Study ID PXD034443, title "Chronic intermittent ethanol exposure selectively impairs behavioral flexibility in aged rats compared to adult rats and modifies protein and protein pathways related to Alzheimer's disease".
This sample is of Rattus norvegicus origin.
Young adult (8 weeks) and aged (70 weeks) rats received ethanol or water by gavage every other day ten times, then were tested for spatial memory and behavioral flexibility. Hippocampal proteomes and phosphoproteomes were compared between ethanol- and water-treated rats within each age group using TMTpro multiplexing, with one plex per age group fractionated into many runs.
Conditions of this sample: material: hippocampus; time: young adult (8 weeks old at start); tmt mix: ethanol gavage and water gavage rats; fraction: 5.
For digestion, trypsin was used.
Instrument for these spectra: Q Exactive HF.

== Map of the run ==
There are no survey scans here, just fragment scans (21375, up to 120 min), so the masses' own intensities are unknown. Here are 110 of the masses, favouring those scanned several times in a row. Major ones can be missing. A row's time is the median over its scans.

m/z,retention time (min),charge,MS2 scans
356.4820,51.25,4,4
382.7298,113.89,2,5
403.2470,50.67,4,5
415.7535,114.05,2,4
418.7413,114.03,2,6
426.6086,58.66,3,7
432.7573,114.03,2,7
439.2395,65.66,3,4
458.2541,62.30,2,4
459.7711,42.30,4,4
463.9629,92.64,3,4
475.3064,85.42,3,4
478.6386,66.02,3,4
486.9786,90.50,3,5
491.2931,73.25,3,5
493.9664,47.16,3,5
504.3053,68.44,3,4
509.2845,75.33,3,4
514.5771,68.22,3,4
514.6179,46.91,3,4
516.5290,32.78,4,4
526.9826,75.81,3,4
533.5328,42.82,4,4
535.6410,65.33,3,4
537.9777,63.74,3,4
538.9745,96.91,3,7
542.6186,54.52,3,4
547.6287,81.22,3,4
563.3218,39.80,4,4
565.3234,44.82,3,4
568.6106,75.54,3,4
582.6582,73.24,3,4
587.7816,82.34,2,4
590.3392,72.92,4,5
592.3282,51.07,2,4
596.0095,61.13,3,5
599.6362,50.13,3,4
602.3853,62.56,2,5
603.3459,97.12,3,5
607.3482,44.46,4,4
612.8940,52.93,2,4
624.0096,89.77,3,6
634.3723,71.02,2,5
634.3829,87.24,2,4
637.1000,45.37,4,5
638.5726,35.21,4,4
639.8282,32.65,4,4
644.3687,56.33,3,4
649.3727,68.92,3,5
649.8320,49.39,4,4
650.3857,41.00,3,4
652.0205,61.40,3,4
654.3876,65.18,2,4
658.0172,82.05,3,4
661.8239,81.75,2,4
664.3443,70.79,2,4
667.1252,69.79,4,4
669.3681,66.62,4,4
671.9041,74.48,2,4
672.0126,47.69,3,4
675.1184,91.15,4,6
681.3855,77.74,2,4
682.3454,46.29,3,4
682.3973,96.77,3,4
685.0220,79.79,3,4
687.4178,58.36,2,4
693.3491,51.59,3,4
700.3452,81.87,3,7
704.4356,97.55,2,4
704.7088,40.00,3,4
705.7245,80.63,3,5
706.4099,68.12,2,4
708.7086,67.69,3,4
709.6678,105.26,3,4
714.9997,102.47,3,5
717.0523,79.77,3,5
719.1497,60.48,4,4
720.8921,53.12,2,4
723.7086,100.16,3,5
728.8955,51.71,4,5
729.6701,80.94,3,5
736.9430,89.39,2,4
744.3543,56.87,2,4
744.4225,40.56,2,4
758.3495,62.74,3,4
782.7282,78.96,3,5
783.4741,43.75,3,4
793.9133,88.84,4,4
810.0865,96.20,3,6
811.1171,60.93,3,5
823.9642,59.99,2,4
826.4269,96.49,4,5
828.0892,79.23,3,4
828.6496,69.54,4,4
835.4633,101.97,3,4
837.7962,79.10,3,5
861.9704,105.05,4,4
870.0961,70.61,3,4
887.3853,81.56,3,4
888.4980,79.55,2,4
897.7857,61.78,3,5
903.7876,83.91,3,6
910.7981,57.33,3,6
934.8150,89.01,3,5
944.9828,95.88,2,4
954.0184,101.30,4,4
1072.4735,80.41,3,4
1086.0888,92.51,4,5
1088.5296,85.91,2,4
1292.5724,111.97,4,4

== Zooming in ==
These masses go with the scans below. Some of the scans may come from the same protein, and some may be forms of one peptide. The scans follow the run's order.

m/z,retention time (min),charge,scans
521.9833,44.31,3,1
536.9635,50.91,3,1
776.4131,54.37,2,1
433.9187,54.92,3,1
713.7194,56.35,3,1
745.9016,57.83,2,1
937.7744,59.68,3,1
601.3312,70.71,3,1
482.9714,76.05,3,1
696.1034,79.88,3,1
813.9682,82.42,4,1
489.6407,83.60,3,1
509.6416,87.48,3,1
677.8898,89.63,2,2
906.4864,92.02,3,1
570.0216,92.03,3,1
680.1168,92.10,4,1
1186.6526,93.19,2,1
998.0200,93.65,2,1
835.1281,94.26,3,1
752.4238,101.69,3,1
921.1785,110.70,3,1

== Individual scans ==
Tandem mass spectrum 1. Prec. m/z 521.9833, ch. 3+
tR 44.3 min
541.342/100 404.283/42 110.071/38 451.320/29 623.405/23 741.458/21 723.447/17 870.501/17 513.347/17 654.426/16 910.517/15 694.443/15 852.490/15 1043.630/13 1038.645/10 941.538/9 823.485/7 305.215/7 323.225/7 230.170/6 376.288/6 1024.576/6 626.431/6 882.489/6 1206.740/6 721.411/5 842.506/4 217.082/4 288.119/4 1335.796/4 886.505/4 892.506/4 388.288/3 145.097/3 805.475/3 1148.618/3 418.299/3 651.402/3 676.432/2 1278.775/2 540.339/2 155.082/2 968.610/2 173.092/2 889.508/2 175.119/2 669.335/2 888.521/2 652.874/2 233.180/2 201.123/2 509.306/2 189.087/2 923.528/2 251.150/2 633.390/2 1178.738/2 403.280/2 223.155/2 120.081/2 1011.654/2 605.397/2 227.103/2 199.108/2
Suggested sequence: (tmtpro)-VHISEATAK(tmtpro) (confident, 99%)
Source protein: Adenylate cyclase type 9 (Adcy9, M0R5U4)
Fragment annotation: 451.32 y1; 623.41 y3; 694.44 y4; 823.49 y5; 910.52 y6; 404.28 b1; 541.34 b2; 654.43 b3; 741.46 b4; 870.50 b5; 941.54 b6; 605.40 y3-18; 676.43 y4-18; 805.48 y5-18; 892.51 y6-18; 723.45 b4-18; 852.49 b5-18; 923.53 b6-18; 1024.58 b7-18; 376.29 a1; 513.35 a2; 626.43 a3; 842.51 a5; 145.10 int AT-28; 155.08 int AT-18; 173.09 int AT; 189.09 int SE-28; 201.12 int IS; 217.08 int SE; 223.16 int HI-28; 251.15 int HI; 288.12 int SEA; 110.07 imm. H; 305.22 intact tag

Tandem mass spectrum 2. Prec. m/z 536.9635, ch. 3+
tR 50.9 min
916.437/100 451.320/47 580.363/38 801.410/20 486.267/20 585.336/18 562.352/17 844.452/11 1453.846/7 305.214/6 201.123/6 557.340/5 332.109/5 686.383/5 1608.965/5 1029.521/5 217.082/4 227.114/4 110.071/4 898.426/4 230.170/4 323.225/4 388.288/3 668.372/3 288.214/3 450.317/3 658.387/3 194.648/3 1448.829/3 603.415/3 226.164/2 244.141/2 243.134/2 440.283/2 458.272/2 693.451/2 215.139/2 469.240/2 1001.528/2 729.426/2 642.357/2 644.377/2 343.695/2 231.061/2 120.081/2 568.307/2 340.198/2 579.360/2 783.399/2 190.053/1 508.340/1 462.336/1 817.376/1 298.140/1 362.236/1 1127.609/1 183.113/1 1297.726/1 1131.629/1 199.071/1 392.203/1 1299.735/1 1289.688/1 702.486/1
Suggested sequence: SRLEVTDDLEK(tmtpro) (confident, 99%)
Source protein: Protein phosphatase 1A (Ppm1a, P20650)
Fragment annotation: 451.32 y1; 226.16 y1^2; 580.36 y2; 693.45 y3; 244.14 b2; 486.27 b4; 585.34 b5; 686.38 b6; 343.70 b6^2; 801.41 b7; 916.44 b8; 1029.52 b9; 562.35 y2-18; 227.11 b2-17; 340.20 b3-17; 469.24 b4-17; 568.31 b5-17; 668.37 b6-18; 783.40 b7-18; 392.20 b7-18^2; 898.43 b8-18; 458.27 a4; 557.34 a5; 658.39 a6; 1001.53 a9; 183.11 int VT-18; 199.07 int TD-18; 201.12 int VT; 215.14 int LE-28; 217.08 int TD; 231.06 int DD; 243.13 int LE; 332.11 int TDD; 305.21 intact tag

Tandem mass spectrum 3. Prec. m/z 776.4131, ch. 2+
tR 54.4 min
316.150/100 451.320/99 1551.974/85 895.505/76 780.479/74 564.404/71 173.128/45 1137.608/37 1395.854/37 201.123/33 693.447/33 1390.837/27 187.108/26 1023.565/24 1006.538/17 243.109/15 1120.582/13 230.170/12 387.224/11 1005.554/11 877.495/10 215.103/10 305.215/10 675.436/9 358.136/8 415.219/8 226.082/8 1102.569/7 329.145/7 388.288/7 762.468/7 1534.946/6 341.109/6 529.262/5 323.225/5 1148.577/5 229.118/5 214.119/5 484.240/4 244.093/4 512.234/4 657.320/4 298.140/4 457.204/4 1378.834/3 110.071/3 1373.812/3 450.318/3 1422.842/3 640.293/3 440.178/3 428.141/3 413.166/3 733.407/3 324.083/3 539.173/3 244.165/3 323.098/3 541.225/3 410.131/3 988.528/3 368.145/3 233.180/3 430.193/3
Suggested sequence: SLDVNQDSELK(tmtpro) (confident, 99%)
Source protein: S100 calcium binding protein A13 (S100a13, A0ABK0L907)
Fragment annotation: 451.32 y1; 564.40 y2; 693.45 y3; 780.48 y4; 895.51 y5; 1023.57 y6; 1137.61 y7; 201.12 b2; 316.15 b3; 415.22 b4; 529.26 b5; 657.32 b6; 675.44 y3-18; 762.47 y4-18; 877.50 y5-18; 1005.55 y6-18; 1006.54 y6-17; 1120.58 y7-17; 298.14 b3-18; 512.23 b5-17; 640.29 b6-17; 173.13 a2; 387.22 a4; 187.11 int DV-28; 214.12 int VN; 215.10 int DV; 229.12 int LD; 243.11 int NQ; 244.09 int QD; 329.15 int DVN; 358.14 int NQD; 457.20 int DVNQ; 305.22 intact tag

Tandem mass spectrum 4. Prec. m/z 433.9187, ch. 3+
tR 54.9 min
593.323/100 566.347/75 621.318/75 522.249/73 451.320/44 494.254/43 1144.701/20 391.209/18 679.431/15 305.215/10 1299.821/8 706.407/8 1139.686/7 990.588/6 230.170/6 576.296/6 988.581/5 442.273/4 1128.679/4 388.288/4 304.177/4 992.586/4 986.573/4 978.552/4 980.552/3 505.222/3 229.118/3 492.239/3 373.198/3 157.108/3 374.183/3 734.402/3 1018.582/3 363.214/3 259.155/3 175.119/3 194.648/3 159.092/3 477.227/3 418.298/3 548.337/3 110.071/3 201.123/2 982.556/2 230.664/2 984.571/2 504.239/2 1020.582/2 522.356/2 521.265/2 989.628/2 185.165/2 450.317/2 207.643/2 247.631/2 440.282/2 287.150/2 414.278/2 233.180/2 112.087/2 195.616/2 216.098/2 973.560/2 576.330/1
Suggested sequence: RFSMVIDK(tmtpro) (confident, 99%)
Source protein: Peroxiredoxin-5, mitochondrial (Prdx5, Q9R063)
Fragment annotation: 451.32 y1; 566.35 y2; 679.43 y3; 304.18 b2; 391.21 b3; 522.25 b4; 621.32 b5; 734.40 b6; 548.34 y2-18; 287.15 b2-17; 373.20 b3-18; 374.18 b3-17; 504.24 b4-18; 505.22 b4-17; 363.21 a3; 494.25 a4; 593.32 a5; 706.41 a6; 201.12 int ID-28; 229.12 int ID; 112.09 imm. R-17; 305.22 intact tag

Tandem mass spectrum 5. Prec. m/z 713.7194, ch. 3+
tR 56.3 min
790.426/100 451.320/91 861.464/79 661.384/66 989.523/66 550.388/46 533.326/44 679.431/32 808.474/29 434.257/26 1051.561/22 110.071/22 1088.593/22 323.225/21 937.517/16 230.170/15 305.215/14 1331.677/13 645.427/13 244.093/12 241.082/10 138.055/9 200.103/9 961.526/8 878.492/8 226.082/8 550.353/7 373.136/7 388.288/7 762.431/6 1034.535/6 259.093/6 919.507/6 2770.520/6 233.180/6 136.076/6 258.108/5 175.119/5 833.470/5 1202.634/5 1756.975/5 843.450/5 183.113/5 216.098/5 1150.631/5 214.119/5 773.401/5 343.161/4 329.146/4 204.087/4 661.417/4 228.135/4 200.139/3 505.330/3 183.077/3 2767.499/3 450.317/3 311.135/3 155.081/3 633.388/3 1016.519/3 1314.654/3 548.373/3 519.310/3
Suggested sequence: (tmtpro)-EVQEAQVNEEEVK(tmtpro) (confident, 99%)
Source protein: Ras association domain family member 8 (Rassf8, D4AAU5)
Fragment annotation: 451.32 y1; 550.39 y2; 679.43 y3; 808.47 y4; 937.52 y5; 1051.56 y6; 1150.63 y7; 434.26 b1; 533.33 b2; 661.38 b3; 790.43 b4; 861.46 b5; 989.52 b6; 1088.59 b7; 1202.63 b8; 1331.68 b9; 661.42 y3-18; 919.51 y5-18; 1034.54 y6-17; 773.40 b4-17; 843.45 b5-18; 1314.65 b9-17; 505.33 a2; 633.39 a3; 762.43 a4; 833.47 a5; 961.53 a6; 200.10 int AQ; 200.14 int VQ-28; 214.12 int VN; 216.10 int NE-28; 226.08 int NE-18; 228.14 int VQ; 241.08 int EE-18; 244.09 int NE; 258.11 int QE; 259.09 int EE; 311.14 int QEA-18; 329.15 int QEA; 343.16 int VNE; 373.14 int NEE; 305.22 intact tag

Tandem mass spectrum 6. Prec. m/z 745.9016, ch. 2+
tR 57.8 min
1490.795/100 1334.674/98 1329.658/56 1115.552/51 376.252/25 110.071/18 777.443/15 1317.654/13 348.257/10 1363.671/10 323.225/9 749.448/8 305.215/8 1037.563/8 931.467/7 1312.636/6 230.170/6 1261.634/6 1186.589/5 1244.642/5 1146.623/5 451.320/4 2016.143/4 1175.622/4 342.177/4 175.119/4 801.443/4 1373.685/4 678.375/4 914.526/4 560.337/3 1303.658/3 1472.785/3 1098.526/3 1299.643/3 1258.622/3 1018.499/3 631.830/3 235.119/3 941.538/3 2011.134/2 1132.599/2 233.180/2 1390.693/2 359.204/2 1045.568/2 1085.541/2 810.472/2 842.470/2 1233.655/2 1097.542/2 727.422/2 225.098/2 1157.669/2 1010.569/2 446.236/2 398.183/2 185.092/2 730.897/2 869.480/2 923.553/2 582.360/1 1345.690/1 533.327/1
Suggested sequence: (tmtpro)-APSPSGLMSPSR (confident, 99%)
Source protein: Calmodulin regulated spectrin-associated protein family, member 3 (Camsap3, A0A8I6AHT4)
Fragment annotation: 175.12 y1; 359.20 y3; 446.24 y4; 931.47 y9; 1018.50 y10; 1115.55 y11; 376.25 b1; 560.34 b3; 801.44 b6; 914.53 b7; 1045.57 b8; 1132.60 b9; 342.18 y3-17; 1097.54 y11-18; 1098.53 y11-17; 348.26 a1; 1490.80 parent; 305.22 intact tag

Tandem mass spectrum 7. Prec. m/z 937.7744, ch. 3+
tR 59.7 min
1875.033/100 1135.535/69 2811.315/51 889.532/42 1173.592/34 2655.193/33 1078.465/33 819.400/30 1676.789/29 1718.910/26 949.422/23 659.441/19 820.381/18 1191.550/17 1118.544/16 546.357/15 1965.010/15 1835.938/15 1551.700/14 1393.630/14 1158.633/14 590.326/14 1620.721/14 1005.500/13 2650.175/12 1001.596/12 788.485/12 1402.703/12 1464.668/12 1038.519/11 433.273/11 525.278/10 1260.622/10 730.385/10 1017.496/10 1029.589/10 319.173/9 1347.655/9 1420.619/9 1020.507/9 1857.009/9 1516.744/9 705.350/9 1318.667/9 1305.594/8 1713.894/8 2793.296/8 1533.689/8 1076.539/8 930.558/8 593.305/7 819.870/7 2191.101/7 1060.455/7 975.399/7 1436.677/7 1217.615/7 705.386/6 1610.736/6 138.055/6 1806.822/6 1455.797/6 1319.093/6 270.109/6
Suggested sequence: (tmtpro)-ERDWEN(deam)GSNASSPASVPEYTGPR (confident, 99%)
Source protein: Calmodulin regulated spectrin-associated protein family, member 3 (Camsap3, A0A8I6AHT4)
Fragment annotation: 593.31 y5; 819.40 y7; 1005.50 y9; 1076.54 y10; 1173.59 y11; 1260.62 y12; 1347.66 y13; 1676.79 y17; 705.39 b3; 1020.51 b5; 1135.54 b6; 1393.63 b9; 1464.67 b10; 1551.70 b11; 819.87 b12^2; 1806.82 b14; 1191.55 b19^2; 1533.69 b11-18; 1620.72 b12-18; 1436.68 a10; 2811.32 parent

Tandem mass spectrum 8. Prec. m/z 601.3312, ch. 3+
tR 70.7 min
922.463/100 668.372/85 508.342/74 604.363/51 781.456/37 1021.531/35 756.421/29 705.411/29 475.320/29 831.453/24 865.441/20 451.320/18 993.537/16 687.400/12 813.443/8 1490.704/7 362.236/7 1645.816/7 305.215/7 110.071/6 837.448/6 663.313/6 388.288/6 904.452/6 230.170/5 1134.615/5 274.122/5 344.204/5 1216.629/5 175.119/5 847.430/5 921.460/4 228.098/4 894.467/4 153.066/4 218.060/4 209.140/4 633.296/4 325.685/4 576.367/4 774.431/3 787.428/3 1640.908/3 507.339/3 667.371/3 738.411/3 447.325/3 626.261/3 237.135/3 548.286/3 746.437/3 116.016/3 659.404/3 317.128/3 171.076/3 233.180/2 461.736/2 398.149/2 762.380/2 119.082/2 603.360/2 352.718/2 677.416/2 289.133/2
Suggested sequence: (tmtpro)-GIETC(cam)GVLC(cam)GK(tmtpro) (confident, 99%)
Source protein: STAM-binding protein (Stambp, Q8R424)
Fragment annotation: 451.32 y1; 508.34 y2; 668.37 y3; 781.46 y4; 362.24 b1; 475.32 b2; 604.36 b3; 705.41 b4; 865.44 b5; 922.46 b6; 1021.53 b7; 1134.62 b8; 687.40 b4-18; 847.43 b5-18; 904.45 b6-18; 447.33 a2; 576.37 a3; 677.42 a4; 837.45 a5; 894.47 a6; 993.54 a7; 218.06 int C(cam)G; 274.12 int LC(cam); 317.13 int C(cam)GV; 305.22 intact tag

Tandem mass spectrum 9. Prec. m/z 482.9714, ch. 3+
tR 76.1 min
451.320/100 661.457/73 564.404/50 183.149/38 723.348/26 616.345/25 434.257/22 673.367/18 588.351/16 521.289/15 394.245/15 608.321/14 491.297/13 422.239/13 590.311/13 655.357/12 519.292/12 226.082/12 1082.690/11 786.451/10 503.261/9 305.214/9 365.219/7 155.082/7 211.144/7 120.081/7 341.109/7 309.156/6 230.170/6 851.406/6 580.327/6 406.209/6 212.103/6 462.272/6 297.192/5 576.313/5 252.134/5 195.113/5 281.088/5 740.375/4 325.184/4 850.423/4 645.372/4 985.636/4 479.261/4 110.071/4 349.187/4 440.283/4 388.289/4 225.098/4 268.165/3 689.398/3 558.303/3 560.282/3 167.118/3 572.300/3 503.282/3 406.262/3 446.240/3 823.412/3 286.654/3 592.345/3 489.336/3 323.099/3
Suggested sequence: LGPPPPGGLPIK(tmtpro) (confident, 99%)
Source protein: CRACD like (Cracdl, A0A8I6AQQ3)
Fragment annotation: 451.32 y1; 564.40 y2; 661.46 y3; 985.64 y7; 1082.69 y8; 268.17 b3; 365.22 b4; 462.27 b5; 616.35 b7; 673.37 b8; 786.45 b9; 655.36 b8-18; 588.35 a7; 645.37 a8; 155.08 int GP; 167.12 int PP-28; 183.15 int LP-28; 195.11 int PP; 211.14 int LP; 212.10 int PGG; 252.13 int GPP; 309.16 int PPGG; 349.19 int GPPP; 406.21 int PPPGG; 422.24 int PPGGL; 446.24 int PPPPG; 503.26 int PPPPGG; 519.29 int PPPGGL; 305.21 intact tag

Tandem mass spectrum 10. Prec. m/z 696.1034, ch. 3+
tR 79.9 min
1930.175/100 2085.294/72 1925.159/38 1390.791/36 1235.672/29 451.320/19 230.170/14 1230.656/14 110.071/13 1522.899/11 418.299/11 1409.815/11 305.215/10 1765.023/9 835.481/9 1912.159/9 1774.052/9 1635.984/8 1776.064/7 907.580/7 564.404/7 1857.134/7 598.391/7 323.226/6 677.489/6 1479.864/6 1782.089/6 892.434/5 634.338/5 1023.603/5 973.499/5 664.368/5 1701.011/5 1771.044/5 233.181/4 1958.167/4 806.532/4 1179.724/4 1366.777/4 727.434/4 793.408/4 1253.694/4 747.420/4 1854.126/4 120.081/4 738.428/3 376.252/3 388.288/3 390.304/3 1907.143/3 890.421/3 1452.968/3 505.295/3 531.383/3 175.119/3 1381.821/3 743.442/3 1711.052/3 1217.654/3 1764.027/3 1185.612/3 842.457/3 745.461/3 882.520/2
Suggested sequence: (tmtpro)-AEELK(tmtpro)TELLK(tmtpro) (confident, 99%)
Source protein: STAM-binding protein (Stambp, Q8R424)
Fragment annotation: 451.32 y1; 564.40 y2; 677.49 y3; 806.53 y4; 907.58 y5; 1452.97 y7; 1711.05 y9; 376.25 b1; 505.30 b2; 634.34 b3; 747.42 b4; 1179.72 b5; 1409.82 b7; 1522.90 b8; 1635.98 b9; 1381.82 a7; 305.22 intact tag

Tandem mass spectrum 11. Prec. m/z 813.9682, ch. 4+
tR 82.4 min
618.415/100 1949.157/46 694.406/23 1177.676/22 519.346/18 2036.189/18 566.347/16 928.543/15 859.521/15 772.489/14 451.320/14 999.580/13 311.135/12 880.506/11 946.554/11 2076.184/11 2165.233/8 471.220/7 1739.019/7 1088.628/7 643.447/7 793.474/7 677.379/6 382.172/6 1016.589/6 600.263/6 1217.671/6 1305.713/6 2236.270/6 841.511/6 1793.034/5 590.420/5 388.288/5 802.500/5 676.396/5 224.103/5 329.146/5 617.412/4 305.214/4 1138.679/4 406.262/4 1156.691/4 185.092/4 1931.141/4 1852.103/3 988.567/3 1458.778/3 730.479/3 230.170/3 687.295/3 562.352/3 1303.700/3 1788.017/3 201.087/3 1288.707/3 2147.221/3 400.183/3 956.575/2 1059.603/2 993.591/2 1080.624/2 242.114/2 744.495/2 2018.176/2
Suggested sequence: (tmtpro)-TLVPSGSAAESPLK(tmtpro)EPSLSVQDK(tmtpro) (confident, 99%)
Source protein: CRACD like (Cracdl, A0A8I6AQQ3)
Fragment annotation: 451.32 y1; 566.35 y2; 694.41 y3; 793.47 y4; 880.51 y5; 993.59 y6; 1080.62 y7; 1177.68 y8; 1739.02 y10; 1852.10 y11; 1949.16 y12; 2036.19 y13; 2165.23 y14; 2236.27 y15; 406.26 b1; 519.35 b2; 618.42 b3; 802.50 b5; 859.52 b6; 946.55 b7; 1088.63 b9; 1217.67 b10; 2076.18 b15; 676.40 y3-18; 677.38 y3-17; 1288.71 y9-18; 1931.14 y12-18; 2018.18 y13-18; 2147.22 y14-18; 841.51 b6-18; 928.54 b7-18; 999.58 b8-18; 590.42 a3; 185.09 int PS; 201.09 int AE; 224.10 int PSG-18; 242.11 int PSG; 329.15 int PSGS; 400.18 int PSGSA; 471.22 int PSGSAA; 562.35 int K(tmtpro)E; 643.45 int PLK(tmtpro); 730.48 int SPLK(tmtpro); 772.49 int PLK(tmtpro)E; 956.58 int PLK(tmtpro)EPS; 305.21 intact tag

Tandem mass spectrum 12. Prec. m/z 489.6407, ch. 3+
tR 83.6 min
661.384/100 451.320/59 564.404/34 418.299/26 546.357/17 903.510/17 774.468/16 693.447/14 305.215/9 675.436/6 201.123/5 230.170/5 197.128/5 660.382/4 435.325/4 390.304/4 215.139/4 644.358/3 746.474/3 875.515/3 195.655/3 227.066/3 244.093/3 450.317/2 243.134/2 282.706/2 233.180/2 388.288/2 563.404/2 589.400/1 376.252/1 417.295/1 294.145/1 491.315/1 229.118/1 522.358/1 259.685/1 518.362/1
Suggested sequence: (tmtpro)-LQDLELK(tmtpro) (confident, 99%)
Source protein: Vigilin (Hdlbp, Q9Z1A6) (or a close relative)
Fragment annotation: 451.32 y1; 564.40 y2; 282.71 y2^2; 693.45 y3; 418.30 b1; 546.36 b2; 661.38 b3; 774.47 b4; 903.51 b5; 675.44 y3-18; 644.36 b3-17; 390.30 a1; 518.36 a2; 746.47 a4; 875.52 a5; 201.12 int DL-28; 215.14 int LE-28; 229.12 int DL; 243.13 int LE; 244.09 int QD; 305.22 intact tag

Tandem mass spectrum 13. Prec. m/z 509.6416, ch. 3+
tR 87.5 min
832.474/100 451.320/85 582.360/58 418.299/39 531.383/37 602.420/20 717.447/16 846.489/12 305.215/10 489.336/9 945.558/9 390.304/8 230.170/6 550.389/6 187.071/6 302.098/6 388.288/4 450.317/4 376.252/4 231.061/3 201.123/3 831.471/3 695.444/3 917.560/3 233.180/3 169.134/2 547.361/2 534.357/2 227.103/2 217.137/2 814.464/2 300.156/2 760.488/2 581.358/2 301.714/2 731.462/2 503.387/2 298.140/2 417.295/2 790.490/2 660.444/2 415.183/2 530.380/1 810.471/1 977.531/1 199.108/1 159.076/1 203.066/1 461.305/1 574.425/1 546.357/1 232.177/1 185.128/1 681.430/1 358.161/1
Suggested sequence: (tmtpro)-IIADDLMK(tmtpro) (confident, 99%)
Source protein: Adenylate cyclase type 9 (Adcy9, M0R5U4)
Fragment annotation: 451.32 y1; 582.36 y2; 695.44 y3; 810.47 y4; 418.30 b1; 531.38 b2; 602.42 b3; 717.45 b4; 832.47 b5; 945.56 b6; 814.46 b5-18; 390.30 a1; 503.39 a2; 574.43 a3; 917.56 a6; 159.08 int AD-28; 185.13 int IA; 187.07 int AD; 203.07 int DD-28; 231.06 int DD; 300.16 int IAD; 302.10 int ADD; 415.18 int IADD; 305.22 intact tag

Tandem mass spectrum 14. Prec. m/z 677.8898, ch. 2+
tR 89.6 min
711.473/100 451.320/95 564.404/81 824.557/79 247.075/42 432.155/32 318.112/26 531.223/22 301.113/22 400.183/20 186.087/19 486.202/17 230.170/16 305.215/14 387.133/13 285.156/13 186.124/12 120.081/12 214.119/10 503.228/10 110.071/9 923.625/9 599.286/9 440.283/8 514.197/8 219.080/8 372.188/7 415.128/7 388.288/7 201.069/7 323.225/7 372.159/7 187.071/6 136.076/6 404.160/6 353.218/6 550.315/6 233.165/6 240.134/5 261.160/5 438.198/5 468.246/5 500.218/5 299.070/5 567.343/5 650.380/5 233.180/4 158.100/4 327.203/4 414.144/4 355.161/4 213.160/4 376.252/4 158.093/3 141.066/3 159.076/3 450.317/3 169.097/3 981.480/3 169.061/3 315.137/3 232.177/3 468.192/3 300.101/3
Suggested sequence: MDANVLFLK(tmtpro) (confident, 99%)
Source protein: Sulfotransferase 4A1 (Sult4a1, P63047)
Fragment annotation: 451.32 y1; 564.40 y2; 711.47 y3; 824.56 y4; 923.63 y5; 247.08 b2; 318.11 b3; 432.16 b4; 531.22 b5; 300.10 b3-18; 414.14 b4-18; 415.13 b4-17; 514.20 b5-17; 219.08 a2; 404.16 a4; 503.23 a5; 158.09 int AN-28; 159.08 int DA-28; 186.09 int AN; 186.12 int NV-28; 187.07 int DA; 213.16 int VL; 214.12 int NV; 233.17 int LF-28; 261.16 int LF; 285.16 int ANV; 301.11 int DAN; 327.20 int NVL; 400.18 int DANV; 120.08 imm. F; 305.22 intact tag

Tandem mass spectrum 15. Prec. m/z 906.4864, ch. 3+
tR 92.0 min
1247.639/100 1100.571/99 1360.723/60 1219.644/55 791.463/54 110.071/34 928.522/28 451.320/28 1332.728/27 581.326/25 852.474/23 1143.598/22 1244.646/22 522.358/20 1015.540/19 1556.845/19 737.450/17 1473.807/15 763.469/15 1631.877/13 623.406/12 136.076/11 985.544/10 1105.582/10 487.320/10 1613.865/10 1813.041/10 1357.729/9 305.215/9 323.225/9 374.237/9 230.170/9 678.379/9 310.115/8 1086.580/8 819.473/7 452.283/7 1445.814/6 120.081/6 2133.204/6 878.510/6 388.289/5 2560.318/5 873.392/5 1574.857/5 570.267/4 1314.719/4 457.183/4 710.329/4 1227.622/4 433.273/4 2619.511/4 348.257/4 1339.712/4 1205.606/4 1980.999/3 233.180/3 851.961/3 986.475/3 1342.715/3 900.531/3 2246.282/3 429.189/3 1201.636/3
Suggested sequence: (tmtpro)-FEPIHGDFLLTGAYDNTAK(tmtpro) (confident, 99%)
Source protein: U4/U6 small nuclear ribonucleoprotein Prp4 (Prpf4, D4A7J8)
Fragment annotation: 451.32 y1; 522.36 y2; 623.41 y3; 737.45 y4; 852.47 y5; 1015.54 y6; 1086.58 y7; 1143.60 y8; 1244.65 y9; 1357.73 y10; 452.28 b1; 581.33 b2; 678.38 b3; 791.46 b4; 928.52 b5; 985.54 b6; 1100.57 b7; 1247.64 b8; 1360.72 b9; 1473.81 b10; 1574.86 b11; 1631.88 b12; 851.96 b13^2; 1981.00 b15; 1227.62 y9-17; 1339.71 y10-18; 1342.72 b9-18; 1556.85 b11-18; 1613.87 b12-18; 763.47 a4; 900.53 a5; 1219.64 a8; 1332.73 a9; 1445.81 a10; 310.12 int HGD; 457.18 int HGDF; 110.07 imm. H; 120.08 imm. F; 136.08 imm. Y; 305.22 intact tag

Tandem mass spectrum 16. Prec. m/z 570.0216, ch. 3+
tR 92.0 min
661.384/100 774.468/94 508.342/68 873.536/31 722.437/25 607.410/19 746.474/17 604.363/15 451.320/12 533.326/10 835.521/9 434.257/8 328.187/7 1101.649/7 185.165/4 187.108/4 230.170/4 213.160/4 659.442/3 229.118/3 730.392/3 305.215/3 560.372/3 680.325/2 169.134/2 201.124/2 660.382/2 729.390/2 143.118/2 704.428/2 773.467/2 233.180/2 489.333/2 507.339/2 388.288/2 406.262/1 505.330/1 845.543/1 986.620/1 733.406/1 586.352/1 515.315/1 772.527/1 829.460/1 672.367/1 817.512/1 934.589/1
Suggested sequence: (tmtpro)-EVAGIVLDVGK(tmtpro) (confident, 99%)
Source protein: Crystallin zeta like 1 (Cryzl1, Q5XI39)
Fragment annotation: 451.32 y1; 508.34 y2; 607.41 y3; 722.44 y4; 835.52 y5; 934.59 y6; 434.26 b1; 533.33 b2; 604.36 b3; 661.38 b4; 774.47 b5; 873.54 b6; 986.62 b7; 1101.65 b8; 704.43 y4-18; 817.51 y5-18; 515.32 b2-18; 586.35 b3-18; 406.26 a1; 505.33 a2; 746.47 a5; 845.54 a6; 185.17 int IV-28; 201.12 int LD-28; 213.16 int IV; 229.12 int LD; 328.19 int VLD; 305.22 intact tag

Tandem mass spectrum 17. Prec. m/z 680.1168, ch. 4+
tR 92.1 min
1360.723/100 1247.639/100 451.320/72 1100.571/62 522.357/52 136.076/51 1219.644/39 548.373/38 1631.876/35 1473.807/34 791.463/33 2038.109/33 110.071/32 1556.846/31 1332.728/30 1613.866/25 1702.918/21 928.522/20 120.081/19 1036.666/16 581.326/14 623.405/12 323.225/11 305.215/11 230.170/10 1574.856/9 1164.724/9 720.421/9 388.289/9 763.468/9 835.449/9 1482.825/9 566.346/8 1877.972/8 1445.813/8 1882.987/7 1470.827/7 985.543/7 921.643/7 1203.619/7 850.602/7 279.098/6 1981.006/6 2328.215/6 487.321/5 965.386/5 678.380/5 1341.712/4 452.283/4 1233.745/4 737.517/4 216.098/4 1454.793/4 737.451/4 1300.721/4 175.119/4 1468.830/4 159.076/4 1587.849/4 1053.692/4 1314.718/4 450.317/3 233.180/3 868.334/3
Same neutral mass as scan 15, at another charge and at about the same time. Recurring here: that scan's b10, b11, b12, b15, y1, y2, y3 and y4.
Suggested sequence: (tmtpro)-FEPIHGDFLLTGAYDNTAK(tmtpro) (confident, 99%)
Source protein: U4/U6 small nuclear ribonucleoprotein Prp4 (Prpf4, D4A7J8)
Fragment annotation: 451.32 y1; 522.36 y2; 623.41 y3; 737.45 y4; 1470.83 y11; 452.28 b1; 581.33 b2; 678.38 b3; 791.46 b4; 928.52 b5; 985.54 b6; 1100.57 b7; 1247.64 b8; 1360.72 b9; 1473.81 b10; 1574.86 b11; 1631.88 b12; 1702.92 b13; 1981.01 b15; 720.42 y4-17; 835.45 y5-17; 1556.85 b11-18; 1613.87 b12-18; 763.47 a4; 1219.64 a8; 1332.73 a9; 1445.81 a10; 159.08 int TG; 216.10 int NT; 279.10 int YD; 110.07 imm. H; 120.08 imm. F; 136.08 imm. Y; 305.22 intact tag

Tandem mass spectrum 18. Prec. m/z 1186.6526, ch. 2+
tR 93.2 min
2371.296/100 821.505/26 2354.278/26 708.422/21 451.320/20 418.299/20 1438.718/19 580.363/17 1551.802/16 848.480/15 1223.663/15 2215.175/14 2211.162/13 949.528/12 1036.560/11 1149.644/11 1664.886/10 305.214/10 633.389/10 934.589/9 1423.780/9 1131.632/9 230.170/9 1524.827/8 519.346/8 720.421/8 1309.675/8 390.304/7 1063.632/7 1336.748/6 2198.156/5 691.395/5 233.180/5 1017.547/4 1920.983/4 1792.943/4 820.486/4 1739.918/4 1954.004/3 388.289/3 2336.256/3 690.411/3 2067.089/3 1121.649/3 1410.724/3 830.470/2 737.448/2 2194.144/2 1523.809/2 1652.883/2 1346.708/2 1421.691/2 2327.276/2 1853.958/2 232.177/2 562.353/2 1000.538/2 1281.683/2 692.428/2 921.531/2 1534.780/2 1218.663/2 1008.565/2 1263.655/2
Suggested sequence: (tmtpro)-LTNSQTSLC(cam)EILQEK(tmtpro) (confident, 99%)
Source protein: Adenylate cyclase type 9 (Adcy9, M0R5U4)
Fragment annotation: 451.32 y1; 580.36 y2; 708.42 y3; 821.51 y4; 934.59 y5; 1063.63 y6; 1223.66 y7; 1336.75 y8; 1423.78 y9; 1524.83 y10; 1652.88 y11; 1739.92 y12; 1853.96 y13; 418.30 b1; 519.35 b2; 633.39 b3; 720.42 b4; 848.48 b5; 949.53 b6; 1036.56 b7; 1149.64 b8; 1309.68 b9; 1438.72 b10; 1551.80 b11; 1664.89 b12; 1792.94 b13; 562.35 y2-18; 690.41 y3-18; 691.40 y3-17; 830.47 b5-18; 1131.63 b8-18; 1421.69 b10-17; 1534.78 b11-17; 390.30 a1; 692.43 a4; 820.49 a5; 921.53 a6; 1008.57 a7; 1121.65 a8; 1281.68 a9; 1410.72 a10; 1523.81 a11; 305.21 intact tag

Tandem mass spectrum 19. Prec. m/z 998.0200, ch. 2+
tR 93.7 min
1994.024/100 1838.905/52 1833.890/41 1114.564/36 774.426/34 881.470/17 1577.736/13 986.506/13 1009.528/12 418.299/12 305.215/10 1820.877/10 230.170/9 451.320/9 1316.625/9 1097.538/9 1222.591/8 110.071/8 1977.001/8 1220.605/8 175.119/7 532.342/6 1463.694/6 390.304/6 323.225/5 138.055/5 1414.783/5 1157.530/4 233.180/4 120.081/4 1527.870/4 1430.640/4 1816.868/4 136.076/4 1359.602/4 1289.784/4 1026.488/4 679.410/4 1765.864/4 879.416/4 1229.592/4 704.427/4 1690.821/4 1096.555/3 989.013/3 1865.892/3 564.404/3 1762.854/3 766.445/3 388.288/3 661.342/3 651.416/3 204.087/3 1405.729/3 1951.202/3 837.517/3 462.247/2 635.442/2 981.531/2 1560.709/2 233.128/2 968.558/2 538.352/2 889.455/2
Suggested sequence: (tmtpro)-LNFSDQPDLAQWTR (confident, 99%)
Source protein: E3 ubiquitin-protein ligase (Ubr2, D5MTH0)
Fragment annotation: 175.12 y1; 462.25 y3; 661.34 y5; 774.43 y6; 889.46 y7; 986.51 y8; 1114.56 y9; 1229.59 y10; 1316.63 y11; 1463.69 y12; 1577.74 y13; 418.30 b1; 532.34 b2; 679.41 b3; 766.45 b4; 881.47 b5; 1009.53 b6; 1405.73 b10; 1096.56 y9-18; 1097.54 y9-17; 1560.71 y13-17; 390.30 a1; 651.42 a3; 981.53 a6; 989.01 parent-18^2; 120.08 imm. F; 305.22 intact tag

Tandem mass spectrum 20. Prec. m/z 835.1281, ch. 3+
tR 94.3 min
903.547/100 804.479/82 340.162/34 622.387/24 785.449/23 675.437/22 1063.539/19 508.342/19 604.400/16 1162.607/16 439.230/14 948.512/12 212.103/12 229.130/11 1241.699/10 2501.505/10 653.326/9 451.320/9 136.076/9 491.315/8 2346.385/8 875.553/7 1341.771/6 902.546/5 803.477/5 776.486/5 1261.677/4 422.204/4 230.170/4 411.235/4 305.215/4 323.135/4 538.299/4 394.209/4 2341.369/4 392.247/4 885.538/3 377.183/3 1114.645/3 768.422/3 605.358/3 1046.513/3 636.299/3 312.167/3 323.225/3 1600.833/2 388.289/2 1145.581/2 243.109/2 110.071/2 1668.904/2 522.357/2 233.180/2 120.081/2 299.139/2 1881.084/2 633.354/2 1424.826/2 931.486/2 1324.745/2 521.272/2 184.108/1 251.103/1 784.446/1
Suggested sequence: (tmtpro)-SVLAEVPNQVVDYYNGK(tmtpro) (confident, 99%)
Source protein: Copine 4 (Cpne4, A0ABK0LVU1)
Fragment annotation: 451.32 y1; 508.34 y2; 622.39 y3; 785.45 y4; 948.51 y5; 1063.54 y6; 1162.61 y7; 1261.68 y8; 1600.83 y11; 392.25 b1; 491.32 b2; 604.40 b3; 675.44 b4; 804.48 b5; 903.55 b6; 1114.65 b8; 1341.77 b10; 605.36 y3-17; 768.42 y4-17; 931.49 y5-17; 1046.51 y6-17; 1145.58 y7-17; 885.54 b6-18; 1324.75 b10-17; 776.49 a5; 875.55 a6; 184.11 int PN-28; 212.10 int PN; 243.11 int NQ; 340.16 int PNQ; 439.23 int VPNQ; 538.30 int PNQVV; 653.33 int PNQVVD; 136.08 imm. Y; 305.22 intact tag

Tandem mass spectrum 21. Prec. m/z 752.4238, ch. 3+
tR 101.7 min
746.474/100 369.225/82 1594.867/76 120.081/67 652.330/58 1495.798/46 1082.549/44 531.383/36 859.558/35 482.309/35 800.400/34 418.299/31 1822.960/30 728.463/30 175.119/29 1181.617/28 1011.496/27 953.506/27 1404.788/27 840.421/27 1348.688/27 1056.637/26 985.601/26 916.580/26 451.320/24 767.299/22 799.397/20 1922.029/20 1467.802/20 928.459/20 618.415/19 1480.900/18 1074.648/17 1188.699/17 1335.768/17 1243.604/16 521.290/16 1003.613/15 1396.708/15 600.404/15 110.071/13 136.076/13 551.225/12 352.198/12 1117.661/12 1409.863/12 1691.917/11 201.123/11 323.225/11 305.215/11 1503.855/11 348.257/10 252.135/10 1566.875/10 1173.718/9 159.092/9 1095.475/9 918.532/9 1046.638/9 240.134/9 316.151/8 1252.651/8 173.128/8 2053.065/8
Suggested sequence: (tmtpro)-ILSQLGSAVELNEDIPPR (confident, 99%)
Source protein: STAM-binding protein (Stambp, Q8R424)
Fragment annotation: 175.12 y1; 369.23 y3; 482.31 y4; 840.42 y7; 953.51 y8; 1082.55 y9; 1181.62 y10; 1252.65 y11; 1396.71 y13; 418.30 b1; 531.38 b2; 618.42 b3; 746.47 b4; 859.56 b5; 916.58 b6; 1003.61 b7; 1074.65 b8; 1173.72 b9; 352.20 y3-17; 600.40 b3-18; 728.46 b4-18; 985.60 b7-18; 1056.64 b8-18; 173.13 int LS-28; 201.12 int LS; 305.22 intact tag

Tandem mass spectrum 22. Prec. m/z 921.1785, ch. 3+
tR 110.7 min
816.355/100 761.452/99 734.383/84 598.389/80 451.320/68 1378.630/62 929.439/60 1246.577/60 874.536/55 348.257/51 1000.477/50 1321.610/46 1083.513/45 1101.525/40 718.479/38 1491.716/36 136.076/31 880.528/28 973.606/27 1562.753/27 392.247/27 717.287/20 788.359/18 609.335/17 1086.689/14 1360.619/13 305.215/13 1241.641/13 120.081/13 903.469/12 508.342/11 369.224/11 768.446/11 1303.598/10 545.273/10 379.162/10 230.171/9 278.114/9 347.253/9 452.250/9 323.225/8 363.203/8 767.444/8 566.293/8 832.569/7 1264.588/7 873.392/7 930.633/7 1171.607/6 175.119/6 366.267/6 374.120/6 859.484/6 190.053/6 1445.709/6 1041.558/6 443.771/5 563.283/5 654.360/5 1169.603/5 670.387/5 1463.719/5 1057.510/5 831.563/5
Suggested sequence: (tmtpro)-M(ox)NC(triox)VLATYGGIALLVLYFK(tmtpro) (probable, 90%)
Source protein: ATP synthase F(0) complex subunit k, mitochondrial (Atp5mk, Q9JJW3)
Fragment annotation: 451.32 y1; 598.39 y2; 761.45 y3; 874.54 y4; 973.61 y5; 1086.69 y6; 452.25 b1; 566.29 b2; 717.29 b3; 816.36 b4; 929.44 b5; 1000.48 b6; 1101.53 b7; 1264.59 b8; 1321.61 b9; 1378.63 b10; 1491.72 b11; 1562.75 b12; 1083.51 b7-18; 1246.58 b8-18; 1303.60 b9-18; 1360.62 b10-18; 788.36 a4; 1463.72 a11; 278.11 int YGG; 379.16 int TYGG; 120.08 imm. F; 136.08 imm. Y; 305.22 intact tag

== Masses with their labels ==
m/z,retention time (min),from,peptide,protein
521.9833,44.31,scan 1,(tmtpro)-VHISEATAK(tmtpro),Adcy9
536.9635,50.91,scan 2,SRLEVTDDLEK(tmtpro),Ppm1a
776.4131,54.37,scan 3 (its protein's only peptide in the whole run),SLDVNQDSELK(tmtpro),S100a13 (rests on one peptide)
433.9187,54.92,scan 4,RFSMVIDK(tmtpro),Prdx5
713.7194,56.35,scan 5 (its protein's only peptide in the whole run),(tmtpro)-EVQEAQVNEEEVK(tmtpro),Rassf8 (rests on one peptide)
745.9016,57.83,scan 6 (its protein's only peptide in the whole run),(tmtpro)-APSPSGLMSPSR,Camsap3 (rests on one peptide)
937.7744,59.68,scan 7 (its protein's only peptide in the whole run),(tmtpro)-ERDWEN(deam)GSNASSPASVPEYTGPR,Camsap3 (rests on one peptide)
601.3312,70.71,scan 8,(tmtpro)-GIETC(cam)GVLC(cam)GK(tmtpro),Stambp
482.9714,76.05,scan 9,LGPPPPGGLPIK(tmtpro),Cracdl
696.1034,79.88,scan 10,(tmtpro)-AEELK(tmtpro)TELLK(tmtpro),Stambp
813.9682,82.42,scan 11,(tmtpro)-TLVPSGSAAESPLK(tmtpro)EPSLSVQDK(tmtpro),Cracdl
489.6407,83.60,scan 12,(tmtpro)-LQDLELK(tmtpro),Hdlbp (or a close relative)
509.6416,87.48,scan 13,(tmtpro)-IIADDLMK(tmtpro),Adcy9
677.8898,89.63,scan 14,MDANVLFLK(tmtpro),Sult4a1
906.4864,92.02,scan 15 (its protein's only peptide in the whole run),(tmtpro)-FEPIHGDFLLTGAYDNTAK(tmtpro),Prpf4 (rests on one peptide)
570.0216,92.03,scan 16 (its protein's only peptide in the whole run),(tmtpro)-EVAGIVLDVGK(tmtpro),Cryzl1 (rests on one peptide)
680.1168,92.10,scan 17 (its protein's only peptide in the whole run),(tmtpro)-FEPIHGDFLLTGAYDNTAK(tmtpro),Prpf4 (rests on one peptide)
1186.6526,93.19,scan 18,(tmtpro)-LTNSQTSLC(cam)EILQEK(tmtpro),Adcy9
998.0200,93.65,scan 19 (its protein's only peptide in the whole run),(tmtpro)-LNFSDQPDLAQWTR,Ubr2 (rests on one peptide)
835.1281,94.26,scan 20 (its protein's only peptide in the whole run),(tmtpro)-SVLAEVPNQVVDYYNGK(tmtpro),Cpne4 (rests on one peptide)
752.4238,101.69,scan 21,(tmtpro)-ILSQLGSAVELNEDIPPR,Stambp
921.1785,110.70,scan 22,(tmtpro)-M(ox)NC(triox)VLATYGGIALLVLYFK(tmtpro),Atp5mk

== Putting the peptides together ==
- Scans 1, 13 and 18: 3 peptides of Adenylate cyclase type 9 (Adcy9, M0R5U4). These scans cover residues 341-348, 529-537 and 704-718 of its 1373 residues.
- Scans 6 and 7: 2 peptides of Calmodulin regulated spectrin-associated protein family, member 3 (Camsap3, A0A8I6AHT4). These scans cover residues 1104-1115 and 1121-1143 of its 1281 residues.
- Scans 8, 10 and 21: 3 peptides of STAM-binding protein (Stambp, Q8R424). These scans cover residues 17-34, 103-112 and 278-288 of its 424 residues.
- Scans 9 and 11: 2 peptides of CRACD like (Cracdl, A0A8I6AQQ3). These scans cover residues 161-172 and 708-730 of its 1160 residues.